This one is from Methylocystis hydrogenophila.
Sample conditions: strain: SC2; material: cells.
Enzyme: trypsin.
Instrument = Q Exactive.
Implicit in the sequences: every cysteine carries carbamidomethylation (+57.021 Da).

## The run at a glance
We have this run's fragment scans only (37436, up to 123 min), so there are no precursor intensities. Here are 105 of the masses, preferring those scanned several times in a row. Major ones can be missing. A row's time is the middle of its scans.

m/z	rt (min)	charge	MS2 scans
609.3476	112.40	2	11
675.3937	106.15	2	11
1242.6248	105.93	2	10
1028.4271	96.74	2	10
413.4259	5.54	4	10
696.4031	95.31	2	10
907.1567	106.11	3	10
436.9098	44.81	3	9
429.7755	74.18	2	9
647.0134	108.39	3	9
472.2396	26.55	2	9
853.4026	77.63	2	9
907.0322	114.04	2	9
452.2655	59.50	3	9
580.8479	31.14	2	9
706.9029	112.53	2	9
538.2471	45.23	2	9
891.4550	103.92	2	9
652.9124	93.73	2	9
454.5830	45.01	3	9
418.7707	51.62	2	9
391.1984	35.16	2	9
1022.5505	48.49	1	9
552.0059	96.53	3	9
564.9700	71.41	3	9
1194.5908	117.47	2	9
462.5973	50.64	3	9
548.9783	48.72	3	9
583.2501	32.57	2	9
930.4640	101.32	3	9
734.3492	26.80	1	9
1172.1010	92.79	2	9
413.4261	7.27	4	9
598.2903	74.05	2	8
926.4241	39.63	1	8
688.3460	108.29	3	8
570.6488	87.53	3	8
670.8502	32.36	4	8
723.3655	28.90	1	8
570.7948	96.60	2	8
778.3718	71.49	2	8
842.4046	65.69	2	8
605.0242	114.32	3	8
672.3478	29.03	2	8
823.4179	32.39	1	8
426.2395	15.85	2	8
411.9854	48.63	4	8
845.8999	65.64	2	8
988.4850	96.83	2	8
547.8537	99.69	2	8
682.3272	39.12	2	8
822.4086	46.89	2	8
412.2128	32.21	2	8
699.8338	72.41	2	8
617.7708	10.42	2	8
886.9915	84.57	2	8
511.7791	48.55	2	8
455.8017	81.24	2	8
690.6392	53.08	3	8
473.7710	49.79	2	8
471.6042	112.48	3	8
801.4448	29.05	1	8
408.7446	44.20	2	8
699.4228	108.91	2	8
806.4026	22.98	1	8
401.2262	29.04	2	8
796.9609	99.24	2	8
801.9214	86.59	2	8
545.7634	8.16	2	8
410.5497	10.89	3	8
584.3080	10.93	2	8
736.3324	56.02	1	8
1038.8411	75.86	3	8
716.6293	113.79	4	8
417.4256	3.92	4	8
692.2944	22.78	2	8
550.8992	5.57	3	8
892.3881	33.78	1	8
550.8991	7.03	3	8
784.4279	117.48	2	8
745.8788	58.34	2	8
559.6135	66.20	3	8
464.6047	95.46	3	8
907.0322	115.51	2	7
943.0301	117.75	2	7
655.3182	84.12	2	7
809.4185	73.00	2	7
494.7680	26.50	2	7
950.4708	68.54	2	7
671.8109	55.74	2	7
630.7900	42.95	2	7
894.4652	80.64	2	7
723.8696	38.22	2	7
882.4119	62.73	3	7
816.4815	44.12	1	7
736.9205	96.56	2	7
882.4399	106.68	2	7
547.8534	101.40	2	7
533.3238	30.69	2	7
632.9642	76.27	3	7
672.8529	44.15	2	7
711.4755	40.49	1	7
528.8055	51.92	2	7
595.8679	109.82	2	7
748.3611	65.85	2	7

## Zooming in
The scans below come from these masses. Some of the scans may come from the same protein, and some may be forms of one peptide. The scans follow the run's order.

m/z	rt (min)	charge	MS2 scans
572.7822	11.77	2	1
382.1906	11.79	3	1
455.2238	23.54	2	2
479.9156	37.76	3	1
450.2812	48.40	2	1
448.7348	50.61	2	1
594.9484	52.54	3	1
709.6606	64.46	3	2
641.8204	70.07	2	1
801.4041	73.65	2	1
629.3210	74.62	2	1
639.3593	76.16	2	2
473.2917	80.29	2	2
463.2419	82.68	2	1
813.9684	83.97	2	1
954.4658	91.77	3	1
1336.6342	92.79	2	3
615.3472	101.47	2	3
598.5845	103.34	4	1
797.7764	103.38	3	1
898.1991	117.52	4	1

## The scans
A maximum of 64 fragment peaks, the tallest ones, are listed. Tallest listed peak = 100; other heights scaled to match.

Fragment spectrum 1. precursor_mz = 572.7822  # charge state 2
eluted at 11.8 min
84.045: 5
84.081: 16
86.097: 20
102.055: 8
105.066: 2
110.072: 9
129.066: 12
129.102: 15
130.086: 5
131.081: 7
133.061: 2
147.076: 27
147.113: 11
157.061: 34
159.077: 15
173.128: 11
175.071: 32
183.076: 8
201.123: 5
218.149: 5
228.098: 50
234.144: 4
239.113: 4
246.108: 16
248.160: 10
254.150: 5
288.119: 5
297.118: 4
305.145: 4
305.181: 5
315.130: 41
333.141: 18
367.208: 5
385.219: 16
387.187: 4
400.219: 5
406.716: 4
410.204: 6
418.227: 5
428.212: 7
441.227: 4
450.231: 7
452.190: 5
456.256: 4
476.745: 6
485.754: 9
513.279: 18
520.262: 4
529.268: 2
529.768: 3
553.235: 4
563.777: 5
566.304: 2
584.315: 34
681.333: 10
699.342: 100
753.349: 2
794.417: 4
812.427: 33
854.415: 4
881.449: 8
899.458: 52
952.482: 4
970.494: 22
Assignments: 147.113 y1 +K, 248.160 y2 +T, 385.219 y3 +H, 456.256 y4 +A, 513.279 y5 +G, 584.315 y6 +A, 699.342 y7 +D, 812.427 y8 +I, 406.716 y8^2, 899.458 y9 +S, 450.231 y9^2, 970.494 y10 +A, 485.754 y10^2, 529.268 y11^2 +S, 175.071 b2 +SS, 246.108 b3 +A, 333.141 b4 +S, 129.102 y1-18, 130.086 y1-17, 367.208 y3-18, 566.304 y6-18, 681.333 y7-18, 794.417 y8-18, 881.449 y9-18, 441.227 y9-18^2, 952.482 y10-18, 476.745 y10-18^2, 520.262 y11-18^2, 157.061 b2-18, 228.098 b3-18, 315.130 b4-18, 428.212 b5-18, 147.076 a2, 305.145 a4, 563.777 prec-18^2, 129.066 internal-AG, 131.081 internal-SA-28, 159.077 internal-SA, 173.128 internal-SI-28, 201.123 internal-SI, 239.113 internal-HT, 387.187 internal-ASID, 84.081 K-17 immonium, 86.097 L/I immonium, 110.072 H immonium
Assignment: SSASIDAGAHTK (99%)
From: SulP family inorganic anion transporter (EHO51_11990, A0A3G8M878, Methylocystis rosea)

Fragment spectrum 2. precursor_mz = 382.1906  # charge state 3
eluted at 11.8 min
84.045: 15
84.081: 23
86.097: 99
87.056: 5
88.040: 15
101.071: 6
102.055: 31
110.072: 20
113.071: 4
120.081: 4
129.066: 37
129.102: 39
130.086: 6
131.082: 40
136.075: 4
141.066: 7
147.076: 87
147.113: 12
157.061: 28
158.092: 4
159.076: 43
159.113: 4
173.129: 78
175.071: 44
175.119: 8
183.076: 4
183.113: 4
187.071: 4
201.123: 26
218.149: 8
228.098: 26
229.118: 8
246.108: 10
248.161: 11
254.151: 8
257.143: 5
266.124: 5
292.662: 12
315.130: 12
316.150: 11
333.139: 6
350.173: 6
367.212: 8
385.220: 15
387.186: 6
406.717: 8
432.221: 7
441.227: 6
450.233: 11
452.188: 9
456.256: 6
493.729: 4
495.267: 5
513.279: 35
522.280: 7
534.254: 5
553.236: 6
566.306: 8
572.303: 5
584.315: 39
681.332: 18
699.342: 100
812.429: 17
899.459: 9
Same neutral mass as scan 1, in a different charge state and at about the same time. Shared peaks include that scan's y4, y5, y6, y7, y8, y8^2, y9 and y9^2.
Assignments: 147.113 y1 +K, 248.161 y2 +T, 385.220 y3 +H, 456.256 y4 +A, 513.279 y5 +G, 257.143 y5^2, 584.315 y6 +A, 292.662 y6^2, 699.342 y7 +D, 350.173 y7^2, 812.429 y8 +I, 406.717 y8^2, 899.459 y9 +S, 450.233 y9^2, 175.071 b2 +SS, 246.108 b3 +A, 333.139 b4 +S, 129.102 y1-18, 130.086 y1-17, 367.212 y3-18, 495.267 y5-18, 566.306 y6-18, 681.332 y7-18, 441.227 y9-18^2, 157.061 b2-18, 228.098 b3-18, 315.130 b4-18, 147.076 a2, 101.071 internal-AG-28, 129.066 internal-AG, 131.082 internal-SA-28, 141.066 internal-SA-18, 159.076 internal-SA, 173.129 internal-SI-28, 183.113 internal-SI-18, 187.071 internal-DA, 201.123 internal-SI, 229.118 internal-ID, 266.124 internal-GAH, 316.150 internal-SID, 387.186 internal-ASID, 84.081 K-17 immonium, 86.097 L/I immonium, 88.040 D immonium, 110.072 H immonium
Assignment: SSASIDAGAHTK (99%)
From: SulP family inorganic anion transporter (EHO51_11990, A0A3G8M878, Methylocystis rosea)

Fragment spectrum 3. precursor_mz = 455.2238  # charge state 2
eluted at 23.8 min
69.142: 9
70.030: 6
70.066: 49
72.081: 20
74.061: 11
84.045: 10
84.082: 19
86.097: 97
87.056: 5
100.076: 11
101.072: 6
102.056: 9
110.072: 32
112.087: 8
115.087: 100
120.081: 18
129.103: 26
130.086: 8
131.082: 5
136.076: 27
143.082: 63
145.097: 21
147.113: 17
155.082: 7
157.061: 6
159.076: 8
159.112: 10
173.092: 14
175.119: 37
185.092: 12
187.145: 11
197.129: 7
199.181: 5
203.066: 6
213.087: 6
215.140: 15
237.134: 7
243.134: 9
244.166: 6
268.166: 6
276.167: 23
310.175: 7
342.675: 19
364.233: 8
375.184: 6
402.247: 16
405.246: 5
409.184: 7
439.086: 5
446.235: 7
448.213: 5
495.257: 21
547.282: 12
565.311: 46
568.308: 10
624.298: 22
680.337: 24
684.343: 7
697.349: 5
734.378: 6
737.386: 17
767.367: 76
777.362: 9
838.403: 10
Assignments: 175.119 y1 +R, 402.247 y3 +NI, 565.311 y4 +Y, 680.337 y5 +D, 767.367 y6 +S, 838.403 y7 +A, 143.082 b2 +AA, 375.184 y6-18^2, 115.087 a2, 131.082 internal-AS-28, 159.076 internal-AS, 203.066 internal-SD, 86.097 L/I immonium, 87.056 N immonium, 112.087 R-17 immonium, 136.076 Y immonium
Assignment: AASDYNIR (99%)
From: SulP family inorganic anion transporter (EHO51_11990, A0A3G8M878, Methylocystis rosea)

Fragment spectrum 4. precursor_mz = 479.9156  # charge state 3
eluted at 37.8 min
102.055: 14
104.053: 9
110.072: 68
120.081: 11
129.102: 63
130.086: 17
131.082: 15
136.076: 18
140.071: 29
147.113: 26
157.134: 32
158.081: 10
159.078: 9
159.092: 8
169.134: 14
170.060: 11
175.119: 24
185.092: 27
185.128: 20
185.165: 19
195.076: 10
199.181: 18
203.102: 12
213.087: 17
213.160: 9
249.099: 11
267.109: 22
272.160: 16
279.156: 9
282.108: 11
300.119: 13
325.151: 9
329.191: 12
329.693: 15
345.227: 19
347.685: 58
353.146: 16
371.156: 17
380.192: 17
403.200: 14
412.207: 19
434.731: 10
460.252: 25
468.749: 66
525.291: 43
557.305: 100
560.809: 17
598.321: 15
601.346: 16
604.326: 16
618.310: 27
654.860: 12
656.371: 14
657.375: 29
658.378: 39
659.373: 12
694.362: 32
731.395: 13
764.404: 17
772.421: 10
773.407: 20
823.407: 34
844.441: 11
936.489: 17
Assignments: 175.119 y1 +R, 345.227 y3 +VA, 460.252 y4 +D, 557.305 y5 +P, 279.156 y5^2, 694.362 y6 +H, 347.685 y6^2, 823.407 y7 +E, 412.207 y7^2, 936.489 y8 +I, 468.749 y8^2, 525.291 y9^2 +I, 560.809 y10^2 +A, 604.326 y11^2 +S, 403.200 y7-18^2, 213.087 b2-18, 300.119 b3-18, 371.156 b4-18, 102.055 a1, 203.102 a2, 131.082 internal-SA-28, 157.134 internal-AI-28, 159.078 internal-SA, 185.128 internal-AI, 249.099 internal-EH-18, 267.109 internal-EH, 272.160 internal-SAI, 380.192 internal-IEH, 110.072 H immonium
Assignment: ETSAIIEHPDVAR (99%)
From: 3-methylmercaptopropionyl-CoA dehydrogenase (EHO51_09075, A0A3G8M6X6, Methylocystis rosea)

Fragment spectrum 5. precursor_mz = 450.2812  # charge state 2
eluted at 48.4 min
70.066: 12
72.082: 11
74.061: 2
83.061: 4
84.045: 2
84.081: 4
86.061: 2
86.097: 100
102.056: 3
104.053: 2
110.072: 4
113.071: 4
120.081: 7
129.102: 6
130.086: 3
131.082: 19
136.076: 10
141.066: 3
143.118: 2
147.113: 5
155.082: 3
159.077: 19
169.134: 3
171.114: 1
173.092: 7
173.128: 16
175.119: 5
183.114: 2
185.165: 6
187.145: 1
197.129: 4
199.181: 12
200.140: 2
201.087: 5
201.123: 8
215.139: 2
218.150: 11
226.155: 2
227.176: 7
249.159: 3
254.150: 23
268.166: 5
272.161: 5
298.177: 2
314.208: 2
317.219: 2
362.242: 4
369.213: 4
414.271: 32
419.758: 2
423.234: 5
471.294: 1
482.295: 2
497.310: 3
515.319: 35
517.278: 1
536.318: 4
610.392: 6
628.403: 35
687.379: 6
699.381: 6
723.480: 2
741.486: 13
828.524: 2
Assignments: 147.113 y1 +K, 218.150 y2 +A, 317.219 y3 +V, 414.271 y4 +P, 515.319 y5 +T, 628.403 y6 +L, 741.486 y7 +L, 828.524 y8 +S, 159.077 b2 +AS, 272.161 b3 +L, 129.102 y1-18, 130.086 y1-17, 200.140 y2-18, 201.123 y2-17, 497.310 y5-18, 249.159 y5-18^2, 610.392 y6-18, 723.480 y7-18, 362.242 y7-18^2, 141.066 b2-18, 254.150 b3-18, 131.082 a2, 143.118 internal-VA-28, 169.134 internal-PV-28, 171.114 internal-VA, 187.145 internal-LT-28, 197.129 internal-PV, 199.181 internal-LL-28, 215.139 internal-LT, 227.176 internal-LL, 268.166 internal-PVA, 298.177 internal-TPV, 314.208 internal-SLL, 369.213 internal-TPVA, 70.066 P immonium, 72.082 V immonium, 74.061 T immonium, 84.081 K-17 immonium, 86.097 L/I immonium
Assignment: ASLLTPVAK (99%)
From: 3-methylmercaptopropionyl-CoA dehydrogenase (EHO51_09075, A0A3G8M6X6, Methylocystis rosea)

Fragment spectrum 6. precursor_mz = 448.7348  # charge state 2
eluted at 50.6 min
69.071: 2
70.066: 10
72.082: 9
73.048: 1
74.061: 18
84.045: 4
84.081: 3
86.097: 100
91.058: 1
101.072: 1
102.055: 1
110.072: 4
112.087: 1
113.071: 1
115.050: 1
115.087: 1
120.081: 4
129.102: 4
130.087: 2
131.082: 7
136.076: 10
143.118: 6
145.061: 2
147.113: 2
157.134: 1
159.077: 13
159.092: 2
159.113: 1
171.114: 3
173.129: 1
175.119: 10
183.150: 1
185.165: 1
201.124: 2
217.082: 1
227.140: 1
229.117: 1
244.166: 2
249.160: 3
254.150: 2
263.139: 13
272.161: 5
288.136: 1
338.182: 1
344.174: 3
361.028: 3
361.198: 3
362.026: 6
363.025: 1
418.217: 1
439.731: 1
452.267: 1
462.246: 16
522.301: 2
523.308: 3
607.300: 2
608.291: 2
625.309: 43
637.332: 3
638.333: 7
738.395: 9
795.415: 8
Assignments: 175.119 y1 +R, 361.198 y2 +W, 462.246 y3 +T, 625.309 y4 +Y, 738.395 y5 +I, 795.415 y6 +G, 159.077 b2 +TG, 272.161 b3 +I, 344.174 y2-17, 607.300 y4-18, 254.150 b3-18, 74.061 a1, 131.082 a2, 244.166 a3, 439.731 prec-18^2, 143.118 internal-GI-28, 171.114 internal-GI, 288.136 internal-TW, 86.097 L/I immonium, 112.087 R-17 immonium, 136.076 Y immonium, 159.092 W immonium
Assignment: TGIYTWR (95%)
From: DUF971 domain-containing protein (EHO51_13185, A0A3G8M778, Methylocystis rosea)

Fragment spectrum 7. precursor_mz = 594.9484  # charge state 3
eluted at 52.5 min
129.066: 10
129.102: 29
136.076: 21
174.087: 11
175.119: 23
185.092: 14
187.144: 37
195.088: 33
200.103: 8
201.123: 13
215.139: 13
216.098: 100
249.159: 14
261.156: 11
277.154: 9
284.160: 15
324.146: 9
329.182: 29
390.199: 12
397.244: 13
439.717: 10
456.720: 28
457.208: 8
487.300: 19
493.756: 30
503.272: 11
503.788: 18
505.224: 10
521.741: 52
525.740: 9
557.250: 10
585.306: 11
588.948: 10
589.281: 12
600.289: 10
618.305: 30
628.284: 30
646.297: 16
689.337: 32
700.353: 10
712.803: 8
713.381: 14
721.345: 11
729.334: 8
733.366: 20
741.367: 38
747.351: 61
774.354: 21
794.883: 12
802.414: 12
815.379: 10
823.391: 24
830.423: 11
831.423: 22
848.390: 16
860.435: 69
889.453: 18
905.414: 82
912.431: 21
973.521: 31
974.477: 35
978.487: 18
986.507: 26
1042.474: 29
Assignments: 175.119 y1 +R, 487.300 y4 +QLA, 733.366 y6 +MD, 848.390 y7 +D, 905.414 y8 +G, 1042.474 y9 +H, 521.741 y9^2, 721.345 y14^2, 794.883 y15^2 +F, 823.391 y16^2 +G, 195.088 b2 +HG, 557.250 b6, 628.284 b7 +A, 741.367 b8 +L, 439.717 b9^2 +H, 525.740 b11^2 +GD, 712.803 b14^2 +MDQ, 324.146 b3-18, 600.289 a7, 588.948 prec-18^3, 200.103 internal-AGA, 216.098 internal-SAG, 589.281 prec-18^3+i
Assignment: HGFSAGALHGDMDQLAR (99%)
From: DEAD/DEAH box helicase (F7D13_03580, A0ABX6EEV8, Methylocystis rosea)

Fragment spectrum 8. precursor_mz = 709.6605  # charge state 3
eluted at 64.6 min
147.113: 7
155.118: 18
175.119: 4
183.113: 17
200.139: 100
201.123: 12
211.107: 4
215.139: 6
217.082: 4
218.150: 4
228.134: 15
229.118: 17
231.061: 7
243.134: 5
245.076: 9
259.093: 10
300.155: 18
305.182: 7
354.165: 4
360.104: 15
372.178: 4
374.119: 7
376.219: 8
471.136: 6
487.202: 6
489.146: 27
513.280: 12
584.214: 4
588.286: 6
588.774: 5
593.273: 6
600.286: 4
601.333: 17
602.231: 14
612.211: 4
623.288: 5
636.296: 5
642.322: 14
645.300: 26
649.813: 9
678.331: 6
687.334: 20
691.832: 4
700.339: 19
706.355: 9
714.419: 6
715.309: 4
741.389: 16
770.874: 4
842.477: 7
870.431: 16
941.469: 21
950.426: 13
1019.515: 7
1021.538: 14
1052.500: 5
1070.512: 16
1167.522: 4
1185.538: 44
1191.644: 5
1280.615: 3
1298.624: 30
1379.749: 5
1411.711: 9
Assignments: no ion series assigned
Assignment: not identified

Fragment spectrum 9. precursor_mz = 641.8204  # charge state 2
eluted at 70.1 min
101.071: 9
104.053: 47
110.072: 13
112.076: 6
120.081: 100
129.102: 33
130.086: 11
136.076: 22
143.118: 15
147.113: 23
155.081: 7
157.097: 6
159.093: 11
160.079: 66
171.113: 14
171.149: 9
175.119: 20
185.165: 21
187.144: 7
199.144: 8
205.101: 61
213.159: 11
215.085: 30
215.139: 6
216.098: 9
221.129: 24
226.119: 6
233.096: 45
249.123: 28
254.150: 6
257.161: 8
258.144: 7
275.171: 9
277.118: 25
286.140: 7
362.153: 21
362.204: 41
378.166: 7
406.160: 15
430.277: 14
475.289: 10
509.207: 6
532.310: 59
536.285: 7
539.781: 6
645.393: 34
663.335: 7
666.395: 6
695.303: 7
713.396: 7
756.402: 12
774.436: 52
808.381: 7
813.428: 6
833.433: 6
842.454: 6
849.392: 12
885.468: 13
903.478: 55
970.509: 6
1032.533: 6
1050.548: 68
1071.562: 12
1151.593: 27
Assignments: 147.113 y1 +K, 275.171 y2 +Q, 362.204 y3 +S, 475.289 y4 +L, 532.310 y5 +G, 645.393 y6 +L, 774.436 y7 +E, 903.478 y8 +E, 1050.548 y9 +F, 1151.593 y10 +T, 233.096 b2 +MT, 509.207 b4 +FE, 129.102 y1-18, 130.086 y1-17, 257.161 y2-18, 258.144 y2-17, 885.468 y8-18, 1032.533 y9-18, 215.085 b2-18, 362.153 b3-18, 205.101 a2, 143.118 internal-LG-28, 171.113 internal-LG, 216.098 internal-SQ, 221.129 internal-TF-28, 249.123 internal-TF, 277.118 internal-FE, 378.166 internal-TFE, 406.160 internal-FEE, 101.071 Q immonium, 104.053 M immonium, 120.081 F immonium
Assignment: MTFEELGLSQK (99%)
From: DEAD/DEAH box helicase (F7D13_03580, A0ABX6EEV8, Methylocystis rosea)

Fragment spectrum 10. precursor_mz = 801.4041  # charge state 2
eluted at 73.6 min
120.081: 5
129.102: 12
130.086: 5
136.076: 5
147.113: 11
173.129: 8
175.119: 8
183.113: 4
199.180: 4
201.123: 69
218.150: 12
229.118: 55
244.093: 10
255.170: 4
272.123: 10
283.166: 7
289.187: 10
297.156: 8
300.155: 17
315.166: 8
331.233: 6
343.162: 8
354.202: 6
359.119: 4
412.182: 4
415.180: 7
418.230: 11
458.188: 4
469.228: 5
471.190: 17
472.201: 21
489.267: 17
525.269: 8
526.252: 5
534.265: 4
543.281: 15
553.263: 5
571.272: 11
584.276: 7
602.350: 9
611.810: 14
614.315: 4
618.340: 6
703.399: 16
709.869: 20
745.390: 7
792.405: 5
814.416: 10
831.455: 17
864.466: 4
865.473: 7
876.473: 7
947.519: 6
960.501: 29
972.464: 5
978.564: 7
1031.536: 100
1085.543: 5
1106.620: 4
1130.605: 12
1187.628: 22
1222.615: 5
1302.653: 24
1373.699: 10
Assignments: 147.113 y1 +K, 218.150 y2 +A, 289.187 y3 +A, 418.230 y4 +E, 489.267 y5 +A, 602.350 y6 +L, 703.399 y7 +T, 831.455 y8 +Q, 960.501 y9 +E, 1031.536 y10 +A, 1130.605 y11 +V, 1187.628 y12 +G, 1302.653 y13 +D, 1373.699 y14 +A, 229.118 b2 +DL, 300.155 b3 +A, 415.180 b4 +D, 472.201 b5 +G, 571.272 b6 +V, 129.102 y1-18, 130.086 y1-17, 553.263 b6-18, 201.123 a2, 543.281 a6, 792.405 prec-18^2, 244.093 internal-ADG, 272.123 internal-DGV, 343.162 internal-ADGV
Assignment: DLADGVAEQTLAEAAK (99%)
From: 3-methylmercaptopropionyl-CoA dehydrogenase (EHO51_09075, A0A3G8M6X6, Methylocystis rosea)

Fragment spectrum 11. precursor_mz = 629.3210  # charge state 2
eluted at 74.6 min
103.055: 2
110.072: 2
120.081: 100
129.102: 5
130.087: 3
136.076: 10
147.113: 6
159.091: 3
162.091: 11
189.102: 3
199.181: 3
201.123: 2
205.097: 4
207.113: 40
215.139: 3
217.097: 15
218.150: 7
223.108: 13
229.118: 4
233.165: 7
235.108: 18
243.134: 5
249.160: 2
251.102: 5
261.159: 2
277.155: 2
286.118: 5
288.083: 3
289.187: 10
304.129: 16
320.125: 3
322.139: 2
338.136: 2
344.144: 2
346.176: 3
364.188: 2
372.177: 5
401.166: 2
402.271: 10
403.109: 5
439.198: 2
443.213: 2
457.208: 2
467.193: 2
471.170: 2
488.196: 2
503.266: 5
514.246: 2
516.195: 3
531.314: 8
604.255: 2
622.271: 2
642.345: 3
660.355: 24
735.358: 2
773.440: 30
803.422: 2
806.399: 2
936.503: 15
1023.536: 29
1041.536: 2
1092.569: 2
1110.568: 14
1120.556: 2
Assignments: 147.113 y1 +K, 218.150 y2 +A, 289.187 y3 +A, 402.271 y4 +L, 531.314 y5 +E, 660.355 y6 +E, 773.440 y7 +L, 936.503 y8 +Y, 1023.536 y9 +S, 1110.568 y10 +S, 235.108 b2 +FS, 322.139 b3 +S, 129.102 y1-18, 130.087 y1-17, 201.123 y2-17, 642.345 y6-18, 503.266 y9-18^2, 217.097 b2-18, 304.129 b3-18, 467.193 b4-18, 207.113 a2, 215.139 internal-LE-28, 223.108 internal-SY-28, 243.134 internal-LE, 249.160 internal-YL-28, 251.102 internal-SY, 277.155 internal-YL, 320.125 internal-SSY-18, 338.136 internal-SSY, 346.176 internal-SYL-18, 364.188 internal-SYL, 372.177 internal-LEE, 443.213 internal-EELA, 120.081 F immonium, 136.076 Y immonium
Assignment: FSSYLEELAAK (99%)
From: DUF971 domain-containing protein (EHO51_13185, A0A3G8M778, Methylocystis rosea)

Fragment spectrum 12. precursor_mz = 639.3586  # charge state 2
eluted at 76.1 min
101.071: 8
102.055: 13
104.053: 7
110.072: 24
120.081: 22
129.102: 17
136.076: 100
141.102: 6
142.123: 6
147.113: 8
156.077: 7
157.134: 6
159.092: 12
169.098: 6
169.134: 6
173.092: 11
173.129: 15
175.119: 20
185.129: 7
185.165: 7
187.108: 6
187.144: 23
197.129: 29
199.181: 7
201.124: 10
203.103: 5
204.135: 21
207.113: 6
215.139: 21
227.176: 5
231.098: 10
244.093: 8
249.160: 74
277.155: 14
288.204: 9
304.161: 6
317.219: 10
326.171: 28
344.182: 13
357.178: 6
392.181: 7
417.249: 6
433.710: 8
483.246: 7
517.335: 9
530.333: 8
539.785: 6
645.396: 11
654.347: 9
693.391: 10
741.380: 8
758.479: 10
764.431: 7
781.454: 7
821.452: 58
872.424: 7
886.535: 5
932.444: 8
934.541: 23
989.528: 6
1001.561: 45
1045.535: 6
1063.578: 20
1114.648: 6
Assignments: 147.113 y1 +K, 204.135 y2 +G, 317.219 y3 +I, 517.335 y5 +SL, 645.396 y6 +Q, 758.479 y7 +I, 886.535 y8 +Q, 1001.561 y9 +D, 1114.648 y10 +I, 277.155 b2 +YI, 392.181 b3 +D, 129.102 y1-18, 187.108 y2-17, 249.160 a2, 357.178 internal-IDQ, 101.071 Q immonium, 136.076 Y immonium
Assignment: YIDQIQSLIGK (99%)
From: DEAD/DEAH box helicase (F7D13_03580, A0ABX6EEV8, Methylocystis rosea)

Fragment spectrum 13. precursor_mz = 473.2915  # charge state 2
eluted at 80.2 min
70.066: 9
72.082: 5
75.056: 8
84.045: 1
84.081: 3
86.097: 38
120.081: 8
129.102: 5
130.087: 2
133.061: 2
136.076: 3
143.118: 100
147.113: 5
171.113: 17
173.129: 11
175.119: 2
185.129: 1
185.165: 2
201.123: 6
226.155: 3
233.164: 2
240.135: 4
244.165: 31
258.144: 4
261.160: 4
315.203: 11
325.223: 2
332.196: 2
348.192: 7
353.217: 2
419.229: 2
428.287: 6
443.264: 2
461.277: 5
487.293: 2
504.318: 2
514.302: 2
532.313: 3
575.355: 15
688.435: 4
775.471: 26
Assignments: 147.113 y1 +K, 244.165 y2 +P, 315.203 y3 +A, 428.287 y4 +L, 575.355 y5 +F, 688.435 y6 +L, 775.471 y7 +S, 171.113 b2 +GI, 258.144 b3 +S, 129.102 y1-18, 130.087 y1-17, 226.155 y2-18, 240.135 b3-18, 353.217 b4-18, 143.118 a2, 173.129 internal-IS-28, 185.129 internal-LA, 201.123 internal-IS, 233.164 internal-LF-28, 261.160 internal-LF, 332.196 internal-FLA, 348.192 internal-SLF, 461.277 internal-ISLF, 70.066 P immonium, 84.081 K-17 immonium, 86.097 L/I immonium, 120.081 F immonium
Assignment: GISLFLAPK (99%)
From: 3-methylmercaptopropionyl-CoA dehydrogenase (EHO51_09075, A0A3G8M6X6, Methylocystis rosea)

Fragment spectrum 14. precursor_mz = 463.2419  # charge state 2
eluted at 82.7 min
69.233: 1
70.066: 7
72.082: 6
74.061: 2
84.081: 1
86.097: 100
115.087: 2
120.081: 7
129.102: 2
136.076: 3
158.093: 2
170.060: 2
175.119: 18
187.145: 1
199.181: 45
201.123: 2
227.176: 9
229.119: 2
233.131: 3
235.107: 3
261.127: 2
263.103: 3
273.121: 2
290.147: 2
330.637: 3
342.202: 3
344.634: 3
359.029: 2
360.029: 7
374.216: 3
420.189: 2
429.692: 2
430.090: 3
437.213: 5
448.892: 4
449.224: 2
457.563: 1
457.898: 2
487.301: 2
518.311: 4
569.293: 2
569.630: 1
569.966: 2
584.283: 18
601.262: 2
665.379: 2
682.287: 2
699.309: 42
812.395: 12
Assignments: 175.119 y1 +R, 290.147 y2 +D, 437.213 y3 +F, 584.283 y4 +F, 699.309 y5 +D, 812.395 y6 +L, 227.176 b2 +LL, 342.202 b3 +D, 158.093 y1-17, 273.121 y2-17, 420.189 y3-17, 682.287 y5-17, 199.181 a2, 201.123 internal-LD-28, 229.119 internal-LD, 235.107 internal-DF-28, 263.103 internal-DF, 86.097 L/I immonium, 120.081 F immonium
Assignment: LLDFFDR (99%)
From: DEAD/DEAH box helicase (F7D13_03580, A0ABX6EEV8, Methylocystis rosea)

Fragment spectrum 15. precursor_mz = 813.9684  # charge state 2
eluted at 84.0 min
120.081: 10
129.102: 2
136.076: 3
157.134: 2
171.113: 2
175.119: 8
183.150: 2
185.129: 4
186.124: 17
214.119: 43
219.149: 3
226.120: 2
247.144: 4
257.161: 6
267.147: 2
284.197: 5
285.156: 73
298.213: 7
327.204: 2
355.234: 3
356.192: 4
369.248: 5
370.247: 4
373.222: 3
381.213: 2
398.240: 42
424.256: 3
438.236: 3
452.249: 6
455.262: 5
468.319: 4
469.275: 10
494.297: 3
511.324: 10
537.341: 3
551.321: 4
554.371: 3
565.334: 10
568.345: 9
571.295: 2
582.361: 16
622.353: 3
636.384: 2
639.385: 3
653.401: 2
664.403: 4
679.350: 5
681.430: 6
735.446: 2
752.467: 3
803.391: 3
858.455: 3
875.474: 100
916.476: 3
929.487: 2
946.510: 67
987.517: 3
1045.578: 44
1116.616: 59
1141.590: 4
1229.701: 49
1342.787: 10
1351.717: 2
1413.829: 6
Assignments: 175.119 y1 +R, 679.350 y6, 875.474 y8 +PV, 438.236 y8^2, 946.510 y9 +A, 1045.578 y10 +V, 1116.616 y11 +A, 1229.701 y12 +I, 1342.787 y13 +I, 1413.829 y14 +A, 214.119 b2 +NV, 285.156 b3 +A, 398.240 b4 +I, 511.324 b5 +I, 582.361 b6 +A, 681.430 b7 +V, 752.467 b8 +A, 858.455 y8-17, 929.487 y9-17, 267.147 b3-18, 381.213 b4-17, 494.297 b5-17, 565.334 b6-17, 664.403 b7-17, 735.446 b8-17, 186.124 a2, 257.161 a3, 370.247 a4, 157.134 internal-AI-28, 171.113 internal-VA, 185.129 internal-AI, 284.197 internal-VAI, 298.213 internal-AII, 355.234 internal-IAVA, 369.248 internal-AIIA, 136.076 Y immonium
Assignment: NVAIIAVAPVGNYAVR (99%)
From: DUF971 domain-containing protein (EHO51_13185, A0A3G8M778, Methylocystis rosea)

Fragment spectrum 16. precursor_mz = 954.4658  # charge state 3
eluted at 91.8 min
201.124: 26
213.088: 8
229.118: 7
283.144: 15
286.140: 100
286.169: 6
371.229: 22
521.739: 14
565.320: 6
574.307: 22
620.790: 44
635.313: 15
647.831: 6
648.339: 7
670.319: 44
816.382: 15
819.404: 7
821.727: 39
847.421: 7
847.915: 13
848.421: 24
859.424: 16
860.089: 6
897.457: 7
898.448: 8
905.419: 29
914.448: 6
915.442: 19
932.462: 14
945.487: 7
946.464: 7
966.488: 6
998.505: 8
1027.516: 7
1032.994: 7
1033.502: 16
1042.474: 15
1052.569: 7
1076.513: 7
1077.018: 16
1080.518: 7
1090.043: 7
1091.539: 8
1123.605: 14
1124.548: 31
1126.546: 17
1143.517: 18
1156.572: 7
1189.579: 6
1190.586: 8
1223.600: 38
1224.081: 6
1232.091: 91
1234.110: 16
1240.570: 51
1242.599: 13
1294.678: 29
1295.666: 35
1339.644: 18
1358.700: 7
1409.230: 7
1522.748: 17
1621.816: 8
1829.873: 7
Assignments: 574.307 y4, 905.419 y7 +SED, 1042.474 y8 +H, 521.739 y8^2, 1143.517 y9 +T, 1240.570 y10 +P, 620.790 y10^2, 1339.644 y11 +V, 670.319 y11^2, 1032.994 y17^2, 1076.513 y18^2 +S, 1232.091 y21^2 +PDV, 859.424 y22^3 +I, 286.140 b3 +GLD, 1522.748 b14, 1621.816 b15 +V, 201.124 internal-LD-28, 213.088 internal-PD, 229.118 internal-LD, 635.313 internal-PDVSHV, 1033.502 y17^2+i, 1077.018 y18^2+i
Assignment: GLDIPDVSHVLNFDVPTHSEDYVHR (90%)
From: DEAD/DEAH box helicase (F7D13_03580, A0ABX6EEV8, Methylocystis rosea)

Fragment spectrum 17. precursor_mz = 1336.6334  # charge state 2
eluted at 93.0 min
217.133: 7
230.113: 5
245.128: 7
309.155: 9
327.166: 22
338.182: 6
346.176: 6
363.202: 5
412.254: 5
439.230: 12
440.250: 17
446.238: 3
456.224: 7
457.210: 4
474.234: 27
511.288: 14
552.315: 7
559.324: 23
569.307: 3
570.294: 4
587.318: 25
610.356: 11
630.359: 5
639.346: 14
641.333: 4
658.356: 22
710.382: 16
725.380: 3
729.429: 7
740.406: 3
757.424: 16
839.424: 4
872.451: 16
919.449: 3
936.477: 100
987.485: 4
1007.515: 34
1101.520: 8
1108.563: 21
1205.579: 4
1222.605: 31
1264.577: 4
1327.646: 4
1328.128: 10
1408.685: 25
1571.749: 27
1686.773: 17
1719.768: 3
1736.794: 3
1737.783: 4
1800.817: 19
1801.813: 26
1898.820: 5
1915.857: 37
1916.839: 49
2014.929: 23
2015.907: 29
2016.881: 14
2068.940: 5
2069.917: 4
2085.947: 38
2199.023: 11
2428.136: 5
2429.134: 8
Assignments: no ion series assigned
Assignment: none found

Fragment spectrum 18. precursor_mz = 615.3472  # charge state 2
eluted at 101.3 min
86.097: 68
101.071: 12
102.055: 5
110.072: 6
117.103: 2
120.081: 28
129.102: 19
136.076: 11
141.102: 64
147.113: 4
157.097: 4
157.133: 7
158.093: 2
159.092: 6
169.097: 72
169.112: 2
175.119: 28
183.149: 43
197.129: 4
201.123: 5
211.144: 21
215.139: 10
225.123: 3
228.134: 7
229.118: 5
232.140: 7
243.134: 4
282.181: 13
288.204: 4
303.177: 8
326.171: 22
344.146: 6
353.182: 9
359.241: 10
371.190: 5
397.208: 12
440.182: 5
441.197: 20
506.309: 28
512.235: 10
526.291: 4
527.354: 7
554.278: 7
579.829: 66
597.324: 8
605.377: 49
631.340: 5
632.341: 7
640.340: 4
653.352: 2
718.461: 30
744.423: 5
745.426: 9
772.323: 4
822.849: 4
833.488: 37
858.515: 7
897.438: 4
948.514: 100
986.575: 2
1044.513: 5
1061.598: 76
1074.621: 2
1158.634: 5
Assignments: 175.119 y1 +R, 288.204 y2 +L, 359.241 y3 +A, 506.309 y4 +F, 605.377 y5 +V, 718.461 y6 +I, 833.488 y7 +D, 948.514 y8 +D, 1061.598 y9 +L, 579.829 y10^2 +P, 169.097 b2 +AP, 282.181 b3 +L, 397.208 b4 +D, 512.235 b5 +D, 158.093 y1-17, 141.102 a2, 183.149 internal-PL-28, 201.123 internal-LD-28, 211.144 internal-PL, 229.118 internal-LD, 326.171 internal-PLD, 344.146 internal-LDD, 441.197 internal-PLDD, 554.278 internal-PLDDI, 653.352 internal-PLDDIV, 86.097 L/I immonium, 120.081 F immonium
Assignment: APLDDIVFALR (99%)
From: 3-methylmercaptopropionyl-CoA dehydrogenase (EHO51_09075, A0A3G8M6X6, Methylocystis rosea)

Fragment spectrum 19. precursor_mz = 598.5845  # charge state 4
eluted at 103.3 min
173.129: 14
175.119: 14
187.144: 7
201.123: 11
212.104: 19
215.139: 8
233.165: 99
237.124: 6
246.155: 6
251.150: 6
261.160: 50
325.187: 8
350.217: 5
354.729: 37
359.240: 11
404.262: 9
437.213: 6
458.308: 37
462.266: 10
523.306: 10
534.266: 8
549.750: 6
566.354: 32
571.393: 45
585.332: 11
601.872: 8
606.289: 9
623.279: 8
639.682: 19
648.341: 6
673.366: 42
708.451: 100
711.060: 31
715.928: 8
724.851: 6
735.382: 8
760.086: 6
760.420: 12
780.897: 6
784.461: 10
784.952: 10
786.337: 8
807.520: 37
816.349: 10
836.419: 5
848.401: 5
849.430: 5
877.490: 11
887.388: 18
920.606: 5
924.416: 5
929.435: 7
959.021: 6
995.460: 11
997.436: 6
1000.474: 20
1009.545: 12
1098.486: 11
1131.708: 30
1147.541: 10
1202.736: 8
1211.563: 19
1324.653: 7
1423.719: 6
Assignments: 175.119 y1 +R, 246.155 y2 +A, 359.240 y3 +L, 458.308 y4 +V, 571.393 y5 +L, 708.451 y6 +H, 354.729 y6^2, 807.520 y7 +V, 404.262 y7^2, 920.606 y8 +I, 1131.708 y10 +PN, 566.354 y10^2, 1202.736 y11 +A, 601.872 y11^2, 715.928 y13^2 +DL, 784.461 y14^2 +H, 523.306 y14^3, 877.490 y16^2 +GE, 585.332 y16^3, 959.021 y17^2 +Y, 639.682 y17^3, 1009.545 y18^2 +T, 673.366 y18^3, 711.060 y19^3 +I, 760.086 y20^3 +F, 261.160 b2 +IF, 233.165 a2, 187.144 internal-IT-28, 212.104 internal-PN, 215.139 internal-IT, 251.150 internal-HL, 325.187 internal-PNI, 350.217 internal-IVH, 437.213 internal-HDLA, 760.420 y20^3+i
Assignment: IFITYGEHDLAPNIVHLVLAR (99%)
From: 3-methylmercaptopropionyl-CoA dehydrogenase (EHO51_09075, A0A3G8M6X6, Methylocystis rosea)

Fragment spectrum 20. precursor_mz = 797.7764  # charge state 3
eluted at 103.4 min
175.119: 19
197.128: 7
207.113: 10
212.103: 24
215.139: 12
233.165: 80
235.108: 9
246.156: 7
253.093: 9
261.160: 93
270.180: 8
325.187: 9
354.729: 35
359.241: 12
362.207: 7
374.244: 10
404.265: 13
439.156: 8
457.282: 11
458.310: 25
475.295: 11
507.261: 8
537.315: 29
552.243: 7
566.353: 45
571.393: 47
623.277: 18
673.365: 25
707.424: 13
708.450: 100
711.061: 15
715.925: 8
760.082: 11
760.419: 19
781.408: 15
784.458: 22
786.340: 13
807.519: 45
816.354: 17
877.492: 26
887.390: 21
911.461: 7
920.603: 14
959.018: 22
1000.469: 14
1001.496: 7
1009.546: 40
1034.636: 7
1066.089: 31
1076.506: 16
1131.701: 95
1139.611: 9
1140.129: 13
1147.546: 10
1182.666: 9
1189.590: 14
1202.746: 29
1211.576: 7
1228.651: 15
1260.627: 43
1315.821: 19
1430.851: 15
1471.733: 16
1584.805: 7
The same neutral mass as scan 19, at another charge and at about the same time. The peaks in common include that scan's y13^2, y14^2, y16^2, y17^2, y18^2, y18^3, y19^3 and y20^3.
Assignments: 175.119 y1 +R, 246.156 y2 +A, 359.241 y3 +L, 458.310 y4 +V, 571.393 y5 +L, 708.450 y6 +H, 354.729 y6^2, 807.519 y7 +V, 404.265 y7^2, 920.603 y8 +I, 1034.636 y9 +N, 1131.701 y10 +P, 566.353 y10^2, 1202.746 y11 +A, 1315.821 y12 +L, 1430.851 y13 +D, 715.925 y13^2, 784.458 y14^2 +H, 877.492 y16^2 +GE, 959.018 y17^2 +Y, 1009.546 y18^2 +T, 673.365 y18^3, 1066.089 y19^2 +I, 711.061 y19^3, 1139.611 y20^2 +F, 760.082 y20^3, 261.160 b2 +IF, 374.244 b3 +I, 475.295 b4 +T, 1076.506 b9, 1189.590 b10 +L, 1260.627 b11 +A, 1471.733 b13 +PN, 1584.805 b14 +I, 457.282 b4-18, 233.165 a2, 197.128 internal-IT-18, 212.103 internal-PN, 215.139 internal-IT, 253.093 internal-HD, 325.187 internal-PNI, 362.207 internal-FIT, 439.156 internal-GEHD, 760.419 y20^3+i
Assignment: IFITYGEHDLAPNIVHLVLAR (99%)
From: 3-methylmercaptopropionyl-CoA dehydrogenase (EHO51_09075, A0A3G8M6X6, Methylocystis rosea)

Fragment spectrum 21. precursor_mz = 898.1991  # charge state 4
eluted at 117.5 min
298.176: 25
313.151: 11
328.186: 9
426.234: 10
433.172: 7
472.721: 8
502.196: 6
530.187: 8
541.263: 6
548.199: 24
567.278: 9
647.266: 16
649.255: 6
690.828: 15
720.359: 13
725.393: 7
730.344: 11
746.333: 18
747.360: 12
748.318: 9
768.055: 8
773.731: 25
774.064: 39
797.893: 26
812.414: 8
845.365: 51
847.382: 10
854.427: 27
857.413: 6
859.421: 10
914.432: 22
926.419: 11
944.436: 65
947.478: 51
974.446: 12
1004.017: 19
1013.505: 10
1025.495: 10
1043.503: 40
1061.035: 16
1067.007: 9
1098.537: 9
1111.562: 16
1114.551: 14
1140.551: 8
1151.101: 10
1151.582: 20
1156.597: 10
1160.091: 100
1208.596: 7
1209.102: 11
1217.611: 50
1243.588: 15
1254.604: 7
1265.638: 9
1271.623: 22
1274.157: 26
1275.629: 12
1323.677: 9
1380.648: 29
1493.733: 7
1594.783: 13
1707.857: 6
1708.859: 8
Assignments: 720.359 y6, 857.413 y7 +H, 914.432 y8 +G, 1013.505 y9 +V, 1114.551 y10 +T, 1243.588 y11 +E, 1380.648 y12 +H, 690.828 y12^2, 1493.733 y13 +I, 747.360 y13^2, 1594.783 y14 +T, 797.893 y14^2, 1707.857 y15 +L, 854.427 y15^2, 947.478 y16^2 +W, 1004.017 y17^2 +L, 1061.035 y18^2 +N, 1111.562 y19^2 +T, 1160.091 y20^2 +P, 773.731 y20^3, 1217.611 y21^2 +D, 1274.157 y22^2 +I, 1323.677 y23^2 +V, 298.176 b3 +PVT, 567.278 b6 +PGD, 730.344 b7 +Y, 845.365 b8 +D, 944.436 b9 +V, 1043.503 b10 +V, 1156.597 b11 +I, 1271.623 b12 +D, 1151.101 y20-18^2, 1151.582 y20-17^2, 1208.596 y21-18^2, 1209.102 y21-17^2, 1265.638 y22-17^2, 926.419 b9-18, 1025.495 b10-18, 313.151 internal-PTN, 328.186 internal-VID, 426.234 internal-PTNL, 433.172 internal-PGDY, 548.199 internal-PGDYD, 647.266 internal-PGDYDV, 725.393 internal-PTNLWL, 774.064 y20^3+i, 1708.859 y15+i
Assignment: PVTPGDYDVVIDPTNLWLTIHETVGHSTELDR (99%)
From: TldD/PmbA family protein (EHO51_03080, A0A3G8M3W2, Methylocystis rosea)

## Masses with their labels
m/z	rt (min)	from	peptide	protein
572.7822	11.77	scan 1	SSASIDAGAHTK	SulP family inorganic anion transporter (A0A3G8M878)
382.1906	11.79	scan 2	SSASIDAGAHTK	SulP family inorganic anion transporter (A0A3G8M878)
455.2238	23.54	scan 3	AASDYNIR	SulP family inorganic anion transporter (A0A3G8M878)
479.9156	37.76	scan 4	ETSAIIEHPDVAR	3-methylmercaptopropionyl-CoA dehydrogenase (A0A3G8M6X6)
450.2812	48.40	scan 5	ASLLTPVAK	3-methylmercaptopropionyl-CoA dehydrogenase (A0A3G8M6X6)
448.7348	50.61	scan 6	TGIYTWR	DUF971 domain-containing protein (A0A3G8M778)
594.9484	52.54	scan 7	HGFSAGALHGDMDQLAR	DEAD/DEAH box helicase (A0ABX6EEV8)
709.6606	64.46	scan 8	no label	-
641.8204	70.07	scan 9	MTFEELGLSQK	DEAD/DEAH box helicase (A0ABX6EEV8)
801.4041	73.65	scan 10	DLADGVAEQTLAEAAK	3-methylmercaptopropionyl-CoA dehydrogenase (A0A3G8M6X6)
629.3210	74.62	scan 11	FSSYLEELAAK	DUF971 domain-containing protein (A0A3G8M778)
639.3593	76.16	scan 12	YIDQIQSLIGK	DEAD/DEAH box helicase (A0ABX6EEV8)
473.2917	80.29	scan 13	GISLFLAPK	3-methylmercaptopropionyl-CoA dehydrogenase (A0A3G8M6X6)
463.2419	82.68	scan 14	LLDFFDR	DEAD/DEAH box helicase (A0ABX6EEV8)
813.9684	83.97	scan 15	NVAIIAVAPVGNYAVR	DUF971 domain-containing protein (A0A3G8M778)
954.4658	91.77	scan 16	GLDIPDVSHVLNFDVPTHSEDYVHR	DEAD/DEAH box helicase (A0ABX6EEV8)
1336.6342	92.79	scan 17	no label	-
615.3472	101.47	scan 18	APLDDIVFALR	3-methylmercaptopropionyl-CoA dehydrogenase (A0A3G8M6X6)
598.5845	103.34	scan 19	IFITYGEHDLAPNIVHLVLAR	3-methylmercaptopropionyl-CoA dehydrogenase (A0A3G8M6X6)
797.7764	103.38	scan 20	IFITYGEHDLAPNIVHLVLAR	3-methylmercaptopropionyl-CoA dehydrogenase (A0A3G8M6X6)
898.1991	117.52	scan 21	PVTPGDYDVVIDPTNLWLTIHETVGHSTELDR	TldD/PmbA family protein (A0A3G8M3W2)

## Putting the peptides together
- Scans 1, 2 and 3: 2 peptides of SulP family inorganic anion transporter (EHO51_11990, A0A3G8M878, Methylocystis rosea). These scans cover residues 326-337 and 495-502 of its 521 residues.
- Scans 4, 5, 10, 13, 18, 19 and 20: 6 peptides of 3-methylmercaptopropionyl-CoA dehydrogenase (EHO51_09075, A0A3G8M6X6, Methylocystis rosea). These scans cover residues 5-15, 31-46, 194-214, 224-232, 332-344 and 386-394 of its 579 residues.
- Scans 6, 11 and 15: 3 peptides of DUF971 domain-containing protein (EHO51_13185, A0A3G8M778, Methylocystis rosea). These scans cover residues 61-76, 85-91 and 104-114 of its 124 residues.
- Scans 7, 9, 12, 14 and 16: 5 peptides of DEAD/DEAH box helicase (F7D13_03580, A0ABX6EEV8, Methylocystis rosea). These scans cover residues 1-11, 133-139, 267-283, 307-331 and 355-365 of its 528 residues.